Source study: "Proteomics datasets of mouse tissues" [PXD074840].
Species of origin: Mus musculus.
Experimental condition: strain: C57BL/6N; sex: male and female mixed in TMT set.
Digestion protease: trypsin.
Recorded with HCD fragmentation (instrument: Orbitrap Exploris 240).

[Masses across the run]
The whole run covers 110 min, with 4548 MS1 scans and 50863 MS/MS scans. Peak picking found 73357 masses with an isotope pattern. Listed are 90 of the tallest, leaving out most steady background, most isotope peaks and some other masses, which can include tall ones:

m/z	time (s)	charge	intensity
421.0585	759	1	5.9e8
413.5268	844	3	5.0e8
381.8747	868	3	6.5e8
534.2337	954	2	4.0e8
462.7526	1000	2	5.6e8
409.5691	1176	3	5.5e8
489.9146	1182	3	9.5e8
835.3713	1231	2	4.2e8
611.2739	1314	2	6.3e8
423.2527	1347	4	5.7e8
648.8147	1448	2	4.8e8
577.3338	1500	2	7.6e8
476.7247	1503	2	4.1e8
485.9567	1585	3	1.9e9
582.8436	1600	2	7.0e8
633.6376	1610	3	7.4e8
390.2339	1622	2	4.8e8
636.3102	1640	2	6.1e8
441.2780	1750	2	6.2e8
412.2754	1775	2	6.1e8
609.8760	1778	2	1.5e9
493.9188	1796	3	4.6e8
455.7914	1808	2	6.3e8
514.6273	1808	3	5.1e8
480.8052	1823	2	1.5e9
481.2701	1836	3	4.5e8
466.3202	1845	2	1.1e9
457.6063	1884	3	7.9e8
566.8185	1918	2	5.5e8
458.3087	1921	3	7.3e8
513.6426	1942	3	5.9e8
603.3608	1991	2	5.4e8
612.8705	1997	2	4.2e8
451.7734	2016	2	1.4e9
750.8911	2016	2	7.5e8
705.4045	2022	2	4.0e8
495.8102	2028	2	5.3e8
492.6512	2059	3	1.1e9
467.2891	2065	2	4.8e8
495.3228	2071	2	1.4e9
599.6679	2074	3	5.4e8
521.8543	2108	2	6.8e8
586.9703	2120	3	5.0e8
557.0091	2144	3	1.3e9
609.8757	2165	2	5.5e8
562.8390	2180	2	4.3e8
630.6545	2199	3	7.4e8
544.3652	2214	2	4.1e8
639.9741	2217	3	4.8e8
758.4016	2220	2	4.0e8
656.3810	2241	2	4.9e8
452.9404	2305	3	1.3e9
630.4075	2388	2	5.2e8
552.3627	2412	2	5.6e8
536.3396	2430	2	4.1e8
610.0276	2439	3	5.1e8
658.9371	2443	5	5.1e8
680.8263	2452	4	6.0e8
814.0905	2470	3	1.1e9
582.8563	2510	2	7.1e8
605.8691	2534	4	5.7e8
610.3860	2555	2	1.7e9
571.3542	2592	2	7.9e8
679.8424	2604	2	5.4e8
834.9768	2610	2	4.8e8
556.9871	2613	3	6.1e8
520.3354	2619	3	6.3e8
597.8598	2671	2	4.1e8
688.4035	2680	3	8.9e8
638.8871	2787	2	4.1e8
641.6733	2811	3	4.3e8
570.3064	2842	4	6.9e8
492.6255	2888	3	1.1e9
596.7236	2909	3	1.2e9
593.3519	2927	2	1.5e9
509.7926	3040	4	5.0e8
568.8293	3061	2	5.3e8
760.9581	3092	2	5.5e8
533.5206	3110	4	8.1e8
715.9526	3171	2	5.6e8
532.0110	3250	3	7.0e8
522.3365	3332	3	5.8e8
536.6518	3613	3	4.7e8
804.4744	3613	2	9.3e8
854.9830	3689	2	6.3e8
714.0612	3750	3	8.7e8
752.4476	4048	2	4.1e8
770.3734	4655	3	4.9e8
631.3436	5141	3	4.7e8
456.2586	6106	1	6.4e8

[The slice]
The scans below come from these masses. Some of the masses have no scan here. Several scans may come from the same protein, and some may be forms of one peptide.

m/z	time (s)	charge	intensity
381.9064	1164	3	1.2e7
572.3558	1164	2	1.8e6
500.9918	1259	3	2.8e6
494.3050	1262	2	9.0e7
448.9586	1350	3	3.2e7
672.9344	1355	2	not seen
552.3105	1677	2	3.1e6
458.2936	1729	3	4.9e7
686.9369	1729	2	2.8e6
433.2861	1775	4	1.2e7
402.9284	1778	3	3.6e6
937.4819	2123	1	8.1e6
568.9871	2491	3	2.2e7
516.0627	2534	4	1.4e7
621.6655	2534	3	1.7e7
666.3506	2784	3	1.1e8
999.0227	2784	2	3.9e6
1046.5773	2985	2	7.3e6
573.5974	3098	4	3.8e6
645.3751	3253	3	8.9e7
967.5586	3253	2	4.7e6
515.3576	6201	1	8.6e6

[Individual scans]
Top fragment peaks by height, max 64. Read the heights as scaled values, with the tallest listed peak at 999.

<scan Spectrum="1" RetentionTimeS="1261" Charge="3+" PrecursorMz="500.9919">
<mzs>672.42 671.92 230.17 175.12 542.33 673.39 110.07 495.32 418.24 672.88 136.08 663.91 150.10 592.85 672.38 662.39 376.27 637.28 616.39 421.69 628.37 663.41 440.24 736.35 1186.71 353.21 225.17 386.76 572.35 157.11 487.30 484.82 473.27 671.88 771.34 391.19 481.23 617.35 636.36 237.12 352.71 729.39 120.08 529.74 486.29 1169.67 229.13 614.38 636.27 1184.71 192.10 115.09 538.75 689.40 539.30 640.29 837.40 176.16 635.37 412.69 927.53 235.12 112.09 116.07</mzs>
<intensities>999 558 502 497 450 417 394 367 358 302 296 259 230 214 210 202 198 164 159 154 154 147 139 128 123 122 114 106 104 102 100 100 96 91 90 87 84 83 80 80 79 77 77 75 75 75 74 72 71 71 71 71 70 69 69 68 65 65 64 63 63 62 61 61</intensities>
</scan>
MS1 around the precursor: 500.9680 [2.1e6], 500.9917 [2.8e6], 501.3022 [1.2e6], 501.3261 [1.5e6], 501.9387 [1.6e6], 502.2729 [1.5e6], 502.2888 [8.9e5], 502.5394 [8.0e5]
Assignment: no peptide assigned

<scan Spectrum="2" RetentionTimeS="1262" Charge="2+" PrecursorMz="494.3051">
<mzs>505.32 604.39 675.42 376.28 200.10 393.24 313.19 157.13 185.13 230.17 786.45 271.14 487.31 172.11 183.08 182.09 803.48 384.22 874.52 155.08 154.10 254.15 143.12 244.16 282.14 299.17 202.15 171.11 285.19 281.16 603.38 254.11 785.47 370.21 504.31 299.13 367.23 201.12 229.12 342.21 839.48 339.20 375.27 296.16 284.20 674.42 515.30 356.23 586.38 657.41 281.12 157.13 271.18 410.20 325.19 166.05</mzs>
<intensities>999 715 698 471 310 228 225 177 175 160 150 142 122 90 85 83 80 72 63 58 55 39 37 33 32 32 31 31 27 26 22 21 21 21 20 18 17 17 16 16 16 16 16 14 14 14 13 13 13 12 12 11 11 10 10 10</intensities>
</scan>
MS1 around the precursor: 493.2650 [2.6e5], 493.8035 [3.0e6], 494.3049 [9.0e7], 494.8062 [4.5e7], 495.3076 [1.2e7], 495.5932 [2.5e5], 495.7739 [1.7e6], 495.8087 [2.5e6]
Assignment: IAQAVEK[TMT6plex] (prob. 99%)
Fragment ions:
143.12  AV-CO internal
157.13  a2
171.11  AV internal
172.11  AQ-CO internal
185.13  b2
200.10  AQ internal
201.12  VE-CO internal
229.12  VE internal
230.17  tag ion
271.14  AQA internal
285.19  a3
296.16  b3-NH3
299.17  QAV internal
313.19  b3
356.23  a4
370.21  AQAV internal
376.28  y1
384.22  b4
393.24  y5-H2O^2+
487.31  y2-H2O
505.32  y2
586.38  y3-H2O
604.39  y3
657.41  y4-H2O
675.42  y4
785.47  y5-H2O
786.45  y5-NH3
803.48  y5
874.52  y6

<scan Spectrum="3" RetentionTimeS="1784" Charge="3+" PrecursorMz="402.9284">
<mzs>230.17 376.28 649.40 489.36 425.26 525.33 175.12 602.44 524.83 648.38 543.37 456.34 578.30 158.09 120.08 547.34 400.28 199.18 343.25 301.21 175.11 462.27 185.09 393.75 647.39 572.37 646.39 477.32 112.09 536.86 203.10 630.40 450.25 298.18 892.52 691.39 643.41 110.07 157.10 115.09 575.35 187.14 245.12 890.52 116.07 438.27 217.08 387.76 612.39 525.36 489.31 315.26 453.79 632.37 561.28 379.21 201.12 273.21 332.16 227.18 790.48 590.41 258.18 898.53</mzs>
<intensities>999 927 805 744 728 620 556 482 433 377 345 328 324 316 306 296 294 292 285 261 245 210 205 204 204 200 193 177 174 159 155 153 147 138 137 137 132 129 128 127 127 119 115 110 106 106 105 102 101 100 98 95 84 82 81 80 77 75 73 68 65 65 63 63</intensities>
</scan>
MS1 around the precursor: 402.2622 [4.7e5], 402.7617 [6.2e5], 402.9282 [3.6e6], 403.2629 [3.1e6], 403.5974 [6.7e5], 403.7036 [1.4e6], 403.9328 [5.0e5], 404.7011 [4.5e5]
Assignment: [TMT6plex]-AVFAGRK[TMT6plex] (prob. 98%)
Fragment ions:
112.09  imm R-NH3
120.08  imm F
230.17  tag ion
258.18  y2-NH3^2+
273.21  a1
301.21  b1
376.28  y1
400.28  b2
453.79  y6^2+
547.34  b3
572.37  y3-NH3
643.41  y4-NH3
790.48  y5-NH3

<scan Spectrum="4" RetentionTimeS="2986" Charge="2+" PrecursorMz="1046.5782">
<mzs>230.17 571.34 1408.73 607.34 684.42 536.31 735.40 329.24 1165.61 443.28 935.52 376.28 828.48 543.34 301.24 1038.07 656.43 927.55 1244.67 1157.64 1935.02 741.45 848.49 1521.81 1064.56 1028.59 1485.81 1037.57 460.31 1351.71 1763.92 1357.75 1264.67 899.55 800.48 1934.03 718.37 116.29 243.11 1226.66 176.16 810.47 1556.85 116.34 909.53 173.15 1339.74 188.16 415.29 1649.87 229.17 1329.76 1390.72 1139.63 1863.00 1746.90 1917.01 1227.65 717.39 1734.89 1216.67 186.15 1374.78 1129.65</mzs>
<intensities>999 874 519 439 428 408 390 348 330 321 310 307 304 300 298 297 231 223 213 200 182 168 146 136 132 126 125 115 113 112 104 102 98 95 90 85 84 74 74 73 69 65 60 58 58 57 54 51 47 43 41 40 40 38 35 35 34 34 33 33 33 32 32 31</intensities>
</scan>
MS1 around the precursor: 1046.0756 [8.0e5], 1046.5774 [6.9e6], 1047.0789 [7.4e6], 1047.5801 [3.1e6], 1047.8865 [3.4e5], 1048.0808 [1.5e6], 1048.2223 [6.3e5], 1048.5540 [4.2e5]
Assignment: [TMT6plex]-VNQIGSVTESLQAC[Carbamidomethyl]K[TMT6plex] (prob. 50%) or [TMT6plex]-VNQIGSVTESIQAC[Carbamidomethyl]K[TMT6plex] (prob. 50%)
Mass alone cannot separate the I and L versions.
Fragment ions, taking the likeliest candidate:
230.17  tag ion
243.11  NQ internal
301.24  a1
329.24  b1
376.28  y1
415.29  a2
443.28  b2
536.31  y2
543.34  a3
571.34  b3
607.34  y3
656.43  a4
684.42  b4
717.39  y4-H2O
718.37  y4-NH3
735.40  y4
741.45  b5
800.48  a6
810.47  b6-H2O
828.48  b6
848.49  y5
899.55  a7
909.53  b7-H2O
927.55  b7
935.52  y6
1028.59  b8
1037.57  p-H2O^2+
1038.07  p-NH3^2+
1064.56  y7
1129.65  a9
1139.63  b9-H2O
1157.64  b9
1165.61  y8
1216.67  a10
1226.66  b10-H2O
1227.65  b10-NH3
1244.67  b10
1264.67  y9
1329.76  a11
1339.74  b11-H2O
1351.71  y10
1357.75  b11
1390.72  y11-H2O
1408.73  y11
1485.81  b12
1521.81  y12
1556.85  b13
1649.87  y13
1746.90  y14-NH3
1763.92  y14

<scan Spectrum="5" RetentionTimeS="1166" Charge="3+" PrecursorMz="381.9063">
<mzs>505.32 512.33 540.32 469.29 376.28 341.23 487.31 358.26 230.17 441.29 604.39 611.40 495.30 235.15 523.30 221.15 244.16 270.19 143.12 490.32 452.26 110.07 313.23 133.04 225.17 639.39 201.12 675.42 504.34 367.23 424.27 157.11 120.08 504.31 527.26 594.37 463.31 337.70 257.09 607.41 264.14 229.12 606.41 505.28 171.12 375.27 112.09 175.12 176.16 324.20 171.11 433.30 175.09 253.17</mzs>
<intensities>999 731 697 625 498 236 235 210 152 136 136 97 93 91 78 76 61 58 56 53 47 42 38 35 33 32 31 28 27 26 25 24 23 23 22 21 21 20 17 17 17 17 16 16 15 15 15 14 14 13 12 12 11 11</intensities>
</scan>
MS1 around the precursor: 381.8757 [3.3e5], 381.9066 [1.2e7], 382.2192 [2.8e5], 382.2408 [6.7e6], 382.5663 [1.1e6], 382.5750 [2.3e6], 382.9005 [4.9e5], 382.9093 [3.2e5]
Relative to scan 2, the neutral mass is about 156.10 Da heavier. The peaks in common include that scan's y1, y2, y3 and y4. Shifted by that mass: that scan's b2 to 341.23 (b3 here), b3 to 469.29 (b4 here), b4 to 540.32 (b5 here).
Assignment: RIAQAVEK[TMT6plex] (prob. 99%)
Fragment ions:
112.09  imm R-NH3
143.12  AV-CO internal
171.11  AV internal
171.12  b3^2+
201.12  VE-CO internal
229.12  VE internal
230.17  tag ion
235.15  b4^2+
244.16  y2-H2O^2+
253.17  y2^2+
270.19  b2
313.23  a3
324.20  b3-NH3
341.23  b3
376.28  y1
441.29  a4
452.26  b4-NH3
469.29  b4
487.31  y2-H2O
505.32  y2
512.33  a5
523.30  b5-NH3
540.32  b5
604.39  y3
611.40  a6
639.39  b6
675.42  y4

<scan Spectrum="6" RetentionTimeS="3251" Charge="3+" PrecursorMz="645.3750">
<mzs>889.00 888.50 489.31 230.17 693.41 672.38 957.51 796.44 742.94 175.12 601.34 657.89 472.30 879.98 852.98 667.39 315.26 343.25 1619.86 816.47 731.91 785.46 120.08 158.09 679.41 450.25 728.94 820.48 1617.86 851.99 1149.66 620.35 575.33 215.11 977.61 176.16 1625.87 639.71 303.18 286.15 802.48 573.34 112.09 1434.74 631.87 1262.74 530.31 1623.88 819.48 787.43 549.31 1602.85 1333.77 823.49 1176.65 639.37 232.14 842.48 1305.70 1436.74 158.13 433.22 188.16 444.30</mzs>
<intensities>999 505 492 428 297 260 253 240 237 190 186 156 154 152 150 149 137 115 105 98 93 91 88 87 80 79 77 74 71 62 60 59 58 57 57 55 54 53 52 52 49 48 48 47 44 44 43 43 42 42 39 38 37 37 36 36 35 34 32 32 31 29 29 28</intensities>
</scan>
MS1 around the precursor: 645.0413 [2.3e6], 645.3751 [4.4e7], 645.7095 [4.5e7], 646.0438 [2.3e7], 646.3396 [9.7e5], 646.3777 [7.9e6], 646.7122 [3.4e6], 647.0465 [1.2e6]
Assignment: [TMT6plex]-IEEALGDK[TMT6plex]AVFAGR (prob. 99%)
Fragment ions:
112.09  imm R-NH3
120.08  imm F
158.09  y1-NH3
175.12  y1
215.11  y2-NH3
230.17  tag ion
232.14  y2
286.15  y3-NH3
303.18  y3
315.26  a1
343.25  b1
433.22  y4-NH3
444.30  a2
450.25  y4
472.30  b2
489.31  y7^2+
530.31  GDK[TMT6plex] internal
549.31  y5
573.34  a3
575.33  y9^2+
601.34  b3
620.35  y6
631.87  y10^2+
639.37  p-H2O^3+
639.71  p-H2O^3+ iso1
657.89  b8^2+
667.39  y11^2+
672.38  b4
693.41  b9^2+
731.91  y12^2+
742.94  b10^2+
785.46  b5
787.43  y13-H2O^2+
796.44  y13^2+
816.47  b11^2+
842.48  b6
851.99  b12^2+
957.51  b7
977.61  y7
1149.66  y9
1262.74  y10
1333.77  y11

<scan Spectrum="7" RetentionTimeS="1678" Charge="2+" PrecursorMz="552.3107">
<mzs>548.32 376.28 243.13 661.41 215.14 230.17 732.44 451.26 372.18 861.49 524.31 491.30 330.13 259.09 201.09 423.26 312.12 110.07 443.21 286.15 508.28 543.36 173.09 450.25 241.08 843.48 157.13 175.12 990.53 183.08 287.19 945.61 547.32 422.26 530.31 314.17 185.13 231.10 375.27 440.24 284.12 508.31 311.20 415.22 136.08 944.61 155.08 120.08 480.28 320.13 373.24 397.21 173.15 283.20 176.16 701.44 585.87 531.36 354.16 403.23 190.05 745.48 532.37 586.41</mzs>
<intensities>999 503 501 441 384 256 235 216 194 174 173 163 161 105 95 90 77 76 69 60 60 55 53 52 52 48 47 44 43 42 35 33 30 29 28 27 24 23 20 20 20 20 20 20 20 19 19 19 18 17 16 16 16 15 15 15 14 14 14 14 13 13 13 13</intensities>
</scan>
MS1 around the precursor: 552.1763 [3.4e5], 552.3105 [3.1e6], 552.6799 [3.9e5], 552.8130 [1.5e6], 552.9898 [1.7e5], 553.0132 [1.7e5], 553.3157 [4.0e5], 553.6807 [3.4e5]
Assignment: IEEALGDK[TMT6plex] (prob. 99%)
Fragment ions:
157.13  AL-CO internal
173.09  EA-CO internal
183.08  EA-H2O internal
185.13  AL internal
201.09  EA internal
215.14  a2
230.17  tag ion
231.10  EE-CO internal
241.08  EE-H2O internal
243.13  b2
259.09  EE internal
312.12  EEA-H2O internal
314.17  EAL internal
330.13  EEA internal
354.16  b3-H2O
372.18  b3
376.28  y1
415.22  a4
443.21  b4
491.30  y2
530.31  y3-H2O
548.32  y3
661.41  y4
732.44  y5
843.48  y6-H2O
861.49  y6
990.53  y7

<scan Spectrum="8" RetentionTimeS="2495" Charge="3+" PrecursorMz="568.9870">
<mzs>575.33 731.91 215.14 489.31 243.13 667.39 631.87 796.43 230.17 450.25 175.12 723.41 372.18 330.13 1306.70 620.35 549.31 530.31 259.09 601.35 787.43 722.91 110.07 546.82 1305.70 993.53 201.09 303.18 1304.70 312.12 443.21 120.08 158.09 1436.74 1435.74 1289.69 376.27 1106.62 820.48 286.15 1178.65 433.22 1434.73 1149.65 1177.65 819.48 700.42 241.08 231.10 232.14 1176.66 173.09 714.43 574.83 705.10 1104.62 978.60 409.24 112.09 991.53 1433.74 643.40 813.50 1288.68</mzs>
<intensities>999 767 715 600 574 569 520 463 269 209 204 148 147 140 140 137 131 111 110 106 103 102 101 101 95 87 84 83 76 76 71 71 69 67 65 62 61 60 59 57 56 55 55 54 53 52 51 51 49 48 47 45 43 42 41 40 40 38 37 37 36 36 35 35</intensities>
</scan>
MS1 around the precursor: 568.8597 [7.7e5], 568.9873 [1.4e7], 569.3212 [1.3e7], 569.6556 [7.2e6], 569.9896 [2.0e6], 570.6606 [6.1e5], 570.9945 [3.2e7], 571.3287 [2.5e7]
Against scan 6, this peptide measures about 229.16 Da lighter. Recurring here: that scan's y6, y7^2+, y9, y9^2+, y10^2+, y11^2+, y12^2+ and y13^2+. Shifted by that mass: scan 6's b2 to 243.13, b3 to 372.18, b4 to 443.21.
Assignment: IEEALGDK[TMT6plex]AVFAGR (prob. 99%)
Fragment ions:
112.09  imm R-NH3
120.08  imm F
158.09  y1-NH3
173.09  EA-CO internal
175.12  y1
201.09  EA internal
215.14  a2
230.17  tag ion
231.10  EE-CO internal
232.14  y2
241.08  EE-H2O internal
243.13  b2
259.09  EE internal
286.15  y3-NH3
303.18  y3
312.12  EEA-H2O internal
330.13  EEA internal
372.18  b3
433.22  y4-NH3
443.21  b4
450.25  y4
489.31  y7^2+
530.31  GDK[TMT6plex] internal
546.82  y8^2+
549.31  y5
575.33  y9^2+
601.35  GDK[TMT6plex]A internal
620.35  y6
631.87  y10^2+
643.40  LGDK[TMT6plex] internal
667.39  y11^2+
722.91  y12-H2O^2+
723.41  y12-H2O^2+ iso1
731.91  y12^2+
787.43  y13-H2O^2+
796.43  y13^2+
1149.65  y9

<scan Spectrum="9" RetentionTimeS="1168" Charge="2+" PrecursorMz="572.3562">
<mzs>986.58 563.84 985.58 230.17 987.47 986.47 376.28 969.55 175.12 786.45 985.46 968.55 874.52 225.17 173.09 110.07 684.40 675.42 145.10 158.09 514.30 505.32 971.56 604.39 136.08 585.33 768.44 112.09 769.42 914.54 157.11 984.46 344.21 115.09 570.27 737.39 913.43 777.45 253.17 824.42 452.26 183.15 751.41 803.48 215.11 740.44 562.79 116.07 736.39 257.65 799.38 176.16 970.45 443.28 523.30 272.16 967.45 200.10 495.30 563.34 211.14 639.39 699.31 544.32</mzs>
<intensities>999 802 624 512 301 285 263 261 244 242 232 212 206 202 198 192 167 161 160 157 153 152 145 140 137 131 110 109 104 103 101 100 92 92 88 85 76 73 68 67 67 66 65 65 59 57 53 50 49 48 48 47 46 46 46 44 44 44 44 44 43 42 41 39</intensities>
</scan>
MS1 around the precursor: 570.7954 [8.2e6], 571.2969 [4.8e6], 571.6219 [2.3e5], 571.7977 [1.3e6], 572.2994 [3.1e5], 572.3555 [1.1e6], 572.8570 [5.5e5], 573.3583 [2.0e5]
Same neutral mass as scan 5, at another charge and at about the same time. Shared peaks include scan 5's b6, y1, y2, y3 and y4.
Assignment: RIAQAVEK[TMT6plex] (prob. 99%)
Fragment ions:
112.09  imm R-NH3
230.17  tag ion
253.17  b2-NH3
376.28  y1
452.26  b4-NH3
505.32  y2
523.30  b5-NH3
563.84  p-NH3^2+
604.39  y3
639.39  b6
675.42  y4
740.44  a7
751.41  b7-NH3
768.44  b7
786.45  y5-NH3
803.48  y5
874.52  y6

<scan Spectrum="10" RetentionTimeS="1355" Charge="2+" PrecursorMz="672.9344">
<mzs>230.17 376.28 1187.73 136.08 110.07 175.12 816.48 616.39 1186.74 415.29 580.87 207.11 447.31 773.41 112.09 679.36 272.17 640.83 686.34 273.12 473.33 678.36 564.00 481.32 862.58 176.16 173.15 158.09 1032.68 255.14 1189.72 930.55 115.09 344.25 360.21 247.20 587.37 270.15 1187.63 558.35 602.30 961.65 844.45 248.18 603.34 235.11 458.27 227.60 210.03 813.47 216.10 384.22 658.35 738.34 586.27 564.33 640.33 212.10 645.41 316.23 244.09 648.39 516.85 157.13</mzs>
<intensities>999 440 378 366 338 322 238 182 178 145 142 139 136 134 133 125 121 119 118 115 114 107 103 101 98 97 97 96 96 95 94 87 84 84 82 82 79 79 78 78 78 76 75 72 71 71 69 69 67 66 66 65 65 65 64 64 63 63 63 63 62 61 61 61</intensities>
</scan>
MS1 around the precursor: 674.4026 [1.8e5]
Relative to scan 2, the neutral mass is about 357.26 Da heavier. Recurring here: that scan's b4 and y1. Shifted by that mass: scan 2's y2 to 862.58 (y3 here), y3 to 961.65 (y4 here), y4 to 1032.68 (y5 here).
Assignment: IAQAVEK[TMT6plex]K[TMT6plex] (prob. 99%)
Fragment ions:
157.13  a2
230.17  tag ion
376.28  y1
384.22  b4
481.32  y4^2+
516.85  y5^2+
580.87  y6^2+
616.39  y7^2+
862.58  y3
961.65  y4
1032.68  y5

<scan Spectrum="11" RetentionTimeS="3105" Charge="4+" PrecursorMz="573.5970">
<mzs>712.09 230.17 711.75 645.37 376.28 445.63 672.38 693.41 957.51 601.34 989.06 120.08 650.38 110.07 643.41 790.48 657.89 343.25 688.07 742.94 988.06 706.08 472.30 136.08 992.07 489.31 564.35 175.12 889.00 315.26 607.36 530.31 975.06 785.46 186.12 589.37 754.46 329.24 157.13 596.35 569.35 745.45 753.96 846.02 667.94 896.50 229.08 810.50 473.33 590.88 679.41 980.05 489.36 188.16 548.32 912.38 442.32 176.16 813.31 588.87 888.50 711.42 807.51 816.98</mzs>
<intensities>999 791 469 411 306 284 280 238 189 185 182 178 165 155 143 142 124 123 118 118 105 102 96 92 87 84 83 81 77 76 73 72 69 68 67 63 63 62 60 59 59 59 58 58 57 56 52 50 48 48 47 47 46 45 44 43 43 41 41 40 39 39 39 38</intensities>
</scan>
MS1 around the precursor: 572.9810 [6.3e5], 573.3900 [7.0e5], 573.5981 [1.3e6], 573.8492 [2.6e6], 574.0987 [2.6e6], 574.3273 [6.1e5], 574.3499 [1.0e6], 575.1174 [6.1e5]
Relative to scan 6, the neutral mass is about 357.26 Da heavier. The peaks in common include that scan's b2, b3, b4, b5, b7, b8^2+, b9^2+ and b10^2+. Shifted by that mass, divided by the ion's charge: scan 6's y4 to 807.51 (y5 here), y7^2+ to 667.94 (y8^2+ here), y9^2+ to 753.96 (y10^2+ here), y10^2+ to 810.50 (y11^2+ here), y11^2+ to 846.02 (y12^2+ here).
Assignment: [TMT6plex]-IEEALGDK[TMT6plex]AVFAGRK[TMT6plex] (prob. 99%)
Fragment ions:
120.08  imm F
230.17  tag ion
315.26  a1
343.25  b1
376.28  y1
445.63  y8^3+
472.30  b2
489.31  y7^2+
530.31  GDK[TMT6plex] internal
564.35  y12^3+
569.35  p-NH3^4+
601.34  b3
607.36  y13^3+
643.41  y4-NH3
650.38  y14^3+
657.89  b8^2+
667.94  y8^2+
672.38  b4
693.41  b9^2+
742.94  b10^2+
745.45  y10-NH3^2+
753.96  y10^2+
754.46  y10^2+ iso1
785.46  b5
790.48  y5-NH3
807.51  y5
810.50  y11^2+
846.02  y12^2+
957.51  b7
975.06  y14^2+

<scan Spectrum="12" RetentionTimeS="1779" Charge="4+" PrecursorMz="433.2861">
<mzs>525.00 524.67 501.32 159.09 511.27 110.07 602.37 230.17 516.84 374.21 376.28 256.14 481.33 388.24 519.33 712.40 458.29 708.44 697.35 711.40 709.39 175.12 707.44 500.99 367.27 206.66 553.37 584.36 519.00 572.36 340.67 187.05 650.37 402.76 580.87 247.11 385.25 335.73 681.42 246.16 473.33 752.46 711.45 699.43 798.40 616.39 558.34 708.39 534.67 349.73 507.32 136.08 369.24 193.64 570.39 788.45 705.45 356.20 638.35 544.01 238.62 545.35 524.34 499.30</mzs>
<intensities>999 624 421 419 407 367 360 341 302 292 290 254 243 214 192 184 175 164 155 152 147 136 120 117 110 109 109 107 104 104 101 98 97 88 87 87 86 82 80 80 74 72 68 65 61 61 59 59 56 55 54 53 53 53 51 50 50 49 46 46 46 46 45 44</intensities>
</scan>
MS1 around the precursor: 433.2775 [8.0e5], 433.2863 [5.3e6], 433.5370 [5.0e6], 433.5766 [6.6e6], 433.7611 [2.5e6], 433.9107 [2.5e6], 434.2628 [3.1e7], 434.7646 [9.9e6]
Against scan 10, the neutral mass is about 385.26 Da heavier. Shared peaks include scan 10's y1, y4^2+, y5^2+, y6^2+ and y7^2+.
Assignment: [TMT6plex]-RIAQAVEK[TMT6plex]K[TMT6plex] (prob. 99%)
Fragment ions:
193.64  b1^2+
230.17  tag ion
349.73  b4^2+
367.27  y2^2+
376.28  y1
385.25  b5^2+
481.33  y4^2+
499.30  b7^2+
516.84  y5^2+
553.37  b3-NH3
570.39  b3
572.36  y6-NH3^2+
580.87  y6^2+
616.39  y7^2+
681.42  b4-NH3
752.46  b5-NH3
Another precursor seems to contribute: [TMT6plex]-SALTWHQAR, 3+, precursor 433.58. Ions: y1 175.12, y2 246.16, y3 374.21, b2 388.24, b3 501.32, y4 511.27, b4 602.37, y5 697.35, b5 788.45, y6 798.40

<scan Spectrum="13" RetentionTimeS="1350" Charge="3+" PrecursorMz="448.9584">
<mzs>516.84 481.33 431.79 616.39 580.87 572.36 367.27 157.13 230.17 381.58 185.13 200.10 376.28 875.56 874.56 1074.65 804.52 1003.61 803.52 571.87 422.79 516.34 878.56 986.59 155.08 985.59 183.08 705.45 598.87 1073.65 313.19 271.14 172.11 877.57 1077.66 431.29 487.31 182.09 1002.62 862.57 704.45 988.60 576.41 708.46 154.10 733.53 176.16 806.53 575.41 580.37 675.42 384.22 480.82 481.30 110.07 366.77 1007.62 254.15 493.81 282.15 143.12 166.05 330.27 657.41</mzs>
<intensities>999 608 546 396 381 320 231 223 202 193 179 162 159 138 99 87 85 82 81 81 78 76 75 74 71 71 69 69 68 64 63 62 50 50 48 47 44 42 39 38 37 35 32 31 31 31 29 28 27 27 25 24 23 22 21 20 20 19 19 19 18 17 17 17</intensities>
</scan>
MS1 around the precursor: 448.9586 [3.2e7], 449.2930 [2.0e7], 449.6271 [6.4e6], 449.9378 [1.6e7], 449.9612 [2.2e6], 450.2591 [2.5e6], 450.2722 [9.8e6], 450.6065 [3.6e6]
The same neutral mass as scan 10, at another charge and at about the same time. Shared peaks include scan 10's b4, y1, y3, y4^2+, y5^2+, y6^2+ and y7^2+.
Assignment: IAQAVEK[TMT6plex]K[TMT6plex] (prob. 99%)
Fragment ions:
157.13  a2
172.11  AQ-CO internal
185.13  b2
200.10  AQ internal
230.17  tag ion
271.14  AQA internal
313.19  b3
367.27  y2^2+
376.28  y1
384.22  b4
422.79  y3-H2O^2+
431.79  y3^2+
481.33  y4^2+
487.31  EK[TMT6plex] internal
516.84  y5^2+
571.87  y6-H2O^2+
572.36  y6-NH3^2+
580.87  y6^2+
616.39  y7^2+
657.41  AVEK[TMT6plex] internal
733.53  y2
862.57  y3

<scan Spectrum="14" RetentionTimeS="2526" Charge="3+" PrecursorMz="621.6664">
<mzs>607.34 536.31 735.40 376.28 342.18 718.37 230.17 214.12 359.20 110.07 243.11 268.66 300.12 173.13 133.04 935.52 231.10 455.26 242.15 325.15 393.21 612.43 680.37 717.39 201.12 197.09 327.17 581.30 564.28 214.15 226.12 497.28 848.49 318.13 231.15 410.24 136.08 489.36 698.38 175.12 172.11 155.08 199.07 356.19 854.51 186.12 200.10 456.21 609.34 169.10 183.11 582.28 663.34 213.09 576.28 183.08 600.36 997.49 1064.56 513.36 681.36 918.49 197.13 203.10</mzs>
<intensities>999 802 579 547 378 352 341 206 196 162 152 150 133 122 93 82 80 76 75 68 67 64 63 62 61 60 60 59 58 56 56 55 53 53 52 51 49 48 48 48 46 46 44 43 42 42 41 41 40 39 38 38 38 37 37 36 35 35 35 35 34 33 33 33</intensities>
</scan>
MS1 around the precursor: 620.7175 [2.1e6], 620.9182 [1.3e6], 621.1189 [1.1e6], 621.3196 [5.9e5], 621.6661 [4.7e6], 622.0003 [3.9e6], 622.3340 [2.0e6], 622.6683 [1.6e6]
Assignment: VNQIGSVTESIQAC[Carbamidomethyl]K[TMT6plex] (prob. 80%) or VNQIGSVTESLQAC[Carbamidomethyl]K[TMT6plex] (prob. 20%)
Mass alone cannot separate the I and L versions.
Fragment ions, taking the likeliest candidate:
133.04  imm C(cam)
172.11  QA-CO internal
173.13  VT-CO internal
183.11  VT-H2O internal
186.12  a2
197.09  b2-NH3
200.10  QA internal
201.12  VT internal
203.10  TE-CO internal
213.09  TE-H2O internal
214.12  b2
214.15  QI-CO internal
230.17  tag ion
231.10  TE internal
242.15  QI internal
243.11  NQ internal
268.66  y2^2+
300.12  TES-H2O internal
318.13  TES internal
325.15  b3-NH3
342.18  b3
356.19  NQI internal
376.28  y1
455.26  b4
536.31  y2
581.30  b6-H2O
582.28  b6-NH3
607.34  y3
680.37  b7-H2O
698.38  b7
717.39  y4-H2O
718.37  y4-NH3
735.40  y4
848.49  y5
918.49  y6-NH3
935.52  y6
997.49  b10-H2O
1064.56  y7

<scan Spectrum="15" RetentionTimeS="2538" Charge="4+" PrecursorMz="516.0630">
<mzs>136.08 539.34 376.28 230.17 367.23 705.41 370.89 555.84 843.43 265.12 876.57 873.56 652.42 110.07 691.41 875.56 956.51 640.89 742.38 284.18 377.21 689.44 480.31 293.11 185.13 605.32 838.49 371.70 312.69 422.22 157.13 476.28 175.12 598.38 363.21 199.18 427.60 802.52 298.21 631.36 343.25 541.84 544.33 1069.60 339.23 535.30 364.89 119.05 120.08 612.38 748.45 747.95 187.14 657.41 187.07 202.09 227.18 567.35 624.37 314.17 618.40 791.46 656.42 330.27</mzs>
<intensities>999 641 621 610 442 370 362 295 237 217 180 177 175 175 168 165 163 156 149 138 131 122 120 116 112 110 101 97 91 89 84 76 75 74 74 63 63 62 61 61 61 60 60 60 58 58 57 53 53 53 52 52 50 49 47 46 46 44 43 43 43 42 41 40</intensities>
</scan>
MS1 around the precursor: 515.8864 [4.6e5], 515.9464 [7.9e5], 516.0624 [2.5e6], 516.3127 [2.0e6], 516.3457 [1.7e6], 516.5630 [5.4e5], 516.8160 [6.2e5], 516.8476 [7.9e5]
Assignment: [TMT6plex]-HISGEK[TMT6plex]LGELYK[TMT6plex] (prob. 99%)
Fragment ions:
110.07  imm H
136.08  imm Y
187.07  GE internal
230.17  tag ion
284.18  b3^2+
312.69  b4^2+
339.23  a1
367.23  b1
370.89  b6^3+
376.28  y1
377.21  b5^2+
427.60  b8^3+
480.31  b2
539.34  y2
544.33  GEK[TMT6plex] internal
555.84  b6^2+
567.35  b3
612.38  b7^2+
624.37  b4
631.36  SGEK[TMT6plex] internal
640.89  b8^2+
652.42  y3
657.41  GEK[TMT6plex]L internal
705.41  b9^2+
747.95  y9^2+
748.45  y9^2+ iso1
791.46  y10^2+
838.49  y5

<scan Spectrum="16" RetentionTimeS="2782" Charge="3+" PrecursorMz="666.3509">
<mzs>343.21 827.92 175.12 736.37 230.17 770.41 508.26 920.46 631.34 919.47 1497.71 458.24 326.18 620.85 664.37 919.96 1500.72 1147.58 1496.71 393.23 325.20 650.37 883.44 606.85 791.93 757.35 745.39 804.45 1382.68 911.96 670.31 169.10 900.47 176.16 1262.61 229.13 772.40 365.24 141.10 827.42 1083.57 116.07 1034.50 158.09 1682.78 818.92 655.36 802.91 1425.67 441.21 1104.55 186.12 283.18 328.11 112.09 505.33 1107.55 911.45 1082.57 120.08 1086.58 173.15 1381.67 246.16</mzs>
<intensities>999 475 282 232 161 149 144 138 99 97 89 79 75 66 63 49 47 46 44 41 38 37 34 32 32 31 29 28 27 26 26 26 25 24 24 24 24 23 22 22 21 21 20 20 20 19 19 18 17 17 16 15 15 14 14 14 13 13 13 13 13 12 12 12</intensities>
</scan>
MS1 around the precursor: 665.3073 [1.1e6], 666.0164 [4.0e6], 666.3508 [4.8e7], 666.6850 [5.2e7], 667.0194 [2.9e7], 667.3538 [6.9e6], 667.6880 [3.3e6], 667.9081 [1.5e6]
Assignment: [TMT6plex]-YDLDFK[TMT6plex]SPDDPAR (prob. 99%)
Fragment ions:
112.09  imm R-NH3
120.08  imm F
141.10  PA-CO internal
158.09  y1-NH3
169.10  PA internal
175.12  y1
229.13  y2-NH3
230.17  tag ion
246.16  y2
325.20  y3-H2O
326.18  y3-NH3
328.11  PDD internal
343.21  y3
365.24  a1
393.23  b1
441.21  y4-NH3
458.24  y4
505.33  FK[TMT6plex] internal
508.26  b2
620.85  b6^2+
631.34  y9^2+
655.36  b7-H2O^2+
664.37  b7^2+
670.31  y6
736.37  b4
745.39  y11^2+
757.35  y7
770.41  b9^2+
802.91  y12^2+
818.92  b10-H2O^2+
827.92  b10^2+
883.44  b5

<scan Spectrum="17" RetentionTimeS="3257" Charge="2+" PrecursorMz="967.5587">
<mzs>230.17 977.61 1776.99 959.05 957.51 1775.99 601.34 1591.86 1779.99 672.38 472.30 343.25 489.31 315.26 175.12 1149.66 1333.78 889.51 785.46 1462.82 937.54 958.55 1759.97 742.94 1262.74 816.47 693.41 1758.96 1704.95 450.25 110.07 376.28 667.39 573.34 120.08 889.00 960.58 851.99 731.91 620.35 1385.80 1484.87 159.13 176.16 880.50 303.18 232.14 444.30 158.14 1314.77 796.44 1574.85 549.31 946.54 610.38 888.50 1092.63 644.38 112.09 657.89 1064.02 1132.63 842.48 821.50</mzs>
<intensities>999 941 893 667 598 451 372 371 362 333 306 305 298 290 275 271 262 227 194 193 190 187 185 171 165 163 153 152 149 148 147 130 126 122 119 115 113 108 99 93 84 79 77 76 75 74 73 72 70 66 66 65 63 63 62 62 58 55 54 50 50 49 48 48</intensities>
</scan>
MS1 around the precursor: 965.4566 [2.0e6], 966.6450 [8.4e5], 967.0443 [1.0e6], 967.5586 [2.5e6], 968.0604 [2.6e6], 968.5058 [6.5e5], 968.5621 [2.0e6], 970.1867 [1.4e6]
Same neutral mass as scan 6, in a different charge state and at about the same time. The peaks in common include that scan's y7, y7^2+, y9, y10, y11, y11^2+, y12^2+ and y13^2+.
Assignment: [TMT6plex]-IEEALGDK[TMT6plex]AVFAGR (prob. 99%)
Fragment ions:
112.09  imm R-NH3
120.08  imm F
175.12  y1
230.17  tag ion
232.14  y2
303.18  y3
315.26  a1
343.25  b1
444.30  a2
450.25  y4
472.30  b2
489.31  y7^2+
549.31  y5
573.34  a3
601.34  b3
620.35  y6
644.38  a4
657.89  b8^2+
667.39  y11^2+
672.38  b4
693.41  b9^2+
731.91  y12^2+
742.94  b10^2+
785.46  b5
796.44  y13^2+
816.47  b11^2+
842.48  b6
851.99  b12^2+
880.50  b13^2+
957.51  b7
958.55  p-H2O^2+
959.05  p-NH3^2+
960.58  y7-NH3
977.61  y7
1092.63  y8
1132.63  y9-NH3
1149.66  y9
1262.74  y10
1314.77  b8
1333.78  y11
1385.80  b9
1462.82  y12
1484.87  b10
1574.85  y13-NH3
1591.86  y13

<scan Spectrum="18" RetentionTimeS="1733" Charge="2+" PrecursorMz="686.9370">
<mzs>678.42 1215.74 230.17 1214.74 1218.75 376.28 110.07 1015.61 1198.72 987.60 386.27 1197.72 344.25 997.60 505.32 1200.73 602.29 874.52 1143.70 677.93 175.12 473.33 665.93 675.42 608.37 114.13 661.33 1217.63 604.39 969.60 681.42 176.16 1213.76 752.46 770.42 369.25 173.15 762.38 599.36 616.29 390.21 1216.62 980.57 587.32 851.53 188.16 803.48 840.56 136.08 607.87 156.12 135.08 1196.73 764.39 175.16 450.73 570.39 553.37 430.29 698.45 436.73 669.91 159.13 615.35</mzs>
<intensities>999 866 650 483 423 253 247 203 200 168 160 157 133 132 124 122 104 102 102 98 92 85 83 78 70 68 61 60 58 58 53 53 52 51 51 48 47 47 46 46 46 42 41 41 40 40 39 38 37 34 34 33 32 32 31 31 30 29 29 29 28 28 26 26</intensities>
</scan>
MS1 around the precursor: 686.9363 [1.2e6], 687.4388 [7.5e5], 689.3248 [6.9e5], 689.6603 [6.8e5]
Against scan 9, the neutral mass is about 229.16 Da heavier. Shared peaks include that scan's y1, y2, y3, y4, y5 and y6. Moved by the same mass: scan 9's b7 to 997.60.
Assignment: [TMT6plex]-RIAQAVEK[TMT6plex] (prob. 99%)
Fragment ions:
230.17  tag ion
376.28  y1
386.27  b1
505.32  y2
553.37  b3-NH3
570.39  b3
604.39  y3
675.42  y4
677.93  p-H2O^2+
678.42  p-NH3^2+
681.42  b4-NH3
698.45  b4
752.46  b5-NH3
803.48  y5
851.53  b6-NH3
874.52  y6
969.60  a7
980.57  b7-NH3
987.60  y7
997.60  b7

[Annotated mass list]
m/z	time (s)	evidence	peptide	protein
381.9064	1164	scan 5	RIAQAVEK[TMT6plex]	Eno3
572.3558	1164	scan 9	RIAQAVEK[TMT6plex]	Eno3
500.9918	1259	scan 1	unknown	-
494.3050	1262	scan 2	IAQAVEK[TMT6plex]	Eno3
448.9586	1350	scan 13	IAQAVEK[TMT6plex]K[TMT6plex]	Eno3
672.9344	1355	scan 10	IAQAVEK[TMT6plex]K[TMT6plex]	Eno3
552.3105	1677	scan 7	IEEALGDK[TMT6plex]	Eno3
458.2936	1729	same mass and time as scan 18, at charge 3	[TMT6plex]-RIAQAVEK[TMT6plex]	Eno3
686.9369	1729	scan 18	[TMT6plex]-RIAQAVEK[TMT6plex]	Eno3
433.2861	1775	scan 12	[TMT6plex]-RIAQAVEK[TMT6plex]K[TMT6plex]	Eno3
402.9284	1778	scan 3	[TMT6plex]-AVFAGRK[TMT6plex]	Eno3
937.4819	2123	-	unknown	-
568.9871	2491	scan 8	IEEALGDK[TMT6plex]AVFAGR	Eno3
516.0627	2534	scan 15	[TMT6plex]-HISGEK[TMT6plex]LGELYK[TMT6plex]	Eno3
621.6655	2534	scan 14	VNQIGSVTESIQAC[Carbamidomethyl]K[TMT6plex] (I or L uncertain)	Eno3 (or a close relative)
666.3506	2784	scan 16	[TMT6plex]-YDLDFK[TMT6plex]SPDDPAR	Eno3
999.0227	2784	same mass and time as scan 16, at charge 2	[TMT6plex]-YDLDFK[TMT6plex]SPDDPAR	Eno3
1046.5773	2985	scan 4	[TMT6plex]-VNQIGSVTESLQAC[Carbamidomethyl]K[TMT6plex] (I or L uncertain)	Eno3 (or a close relative)
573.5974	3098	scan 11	[TMT6plex]-IEEALGDK[TMT6plex]AVFAGRK[TMT6plex]	Eno3
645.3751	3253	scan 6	[TMT6plex]-IEEALGDK[TMT6plex]AVFAGR	Eno3
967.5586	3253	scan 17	[TMT6plex]-IEEALGDK[TMT6plex]AVFAGR	Eno3
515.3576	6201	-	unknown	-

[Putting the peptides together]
- Scans 2, 3, 4, 5, 6, 7, 8, 9, 10, 11, 12, 13, 14, 15, 16, 17 and 18: 12 peptides of Beta-enolase (Eno3, P21550). These scans cover residues 257-281, 327-335, 344-358 and 413-427 of its 434 residues. 2 of the peptides could also come from a close relative.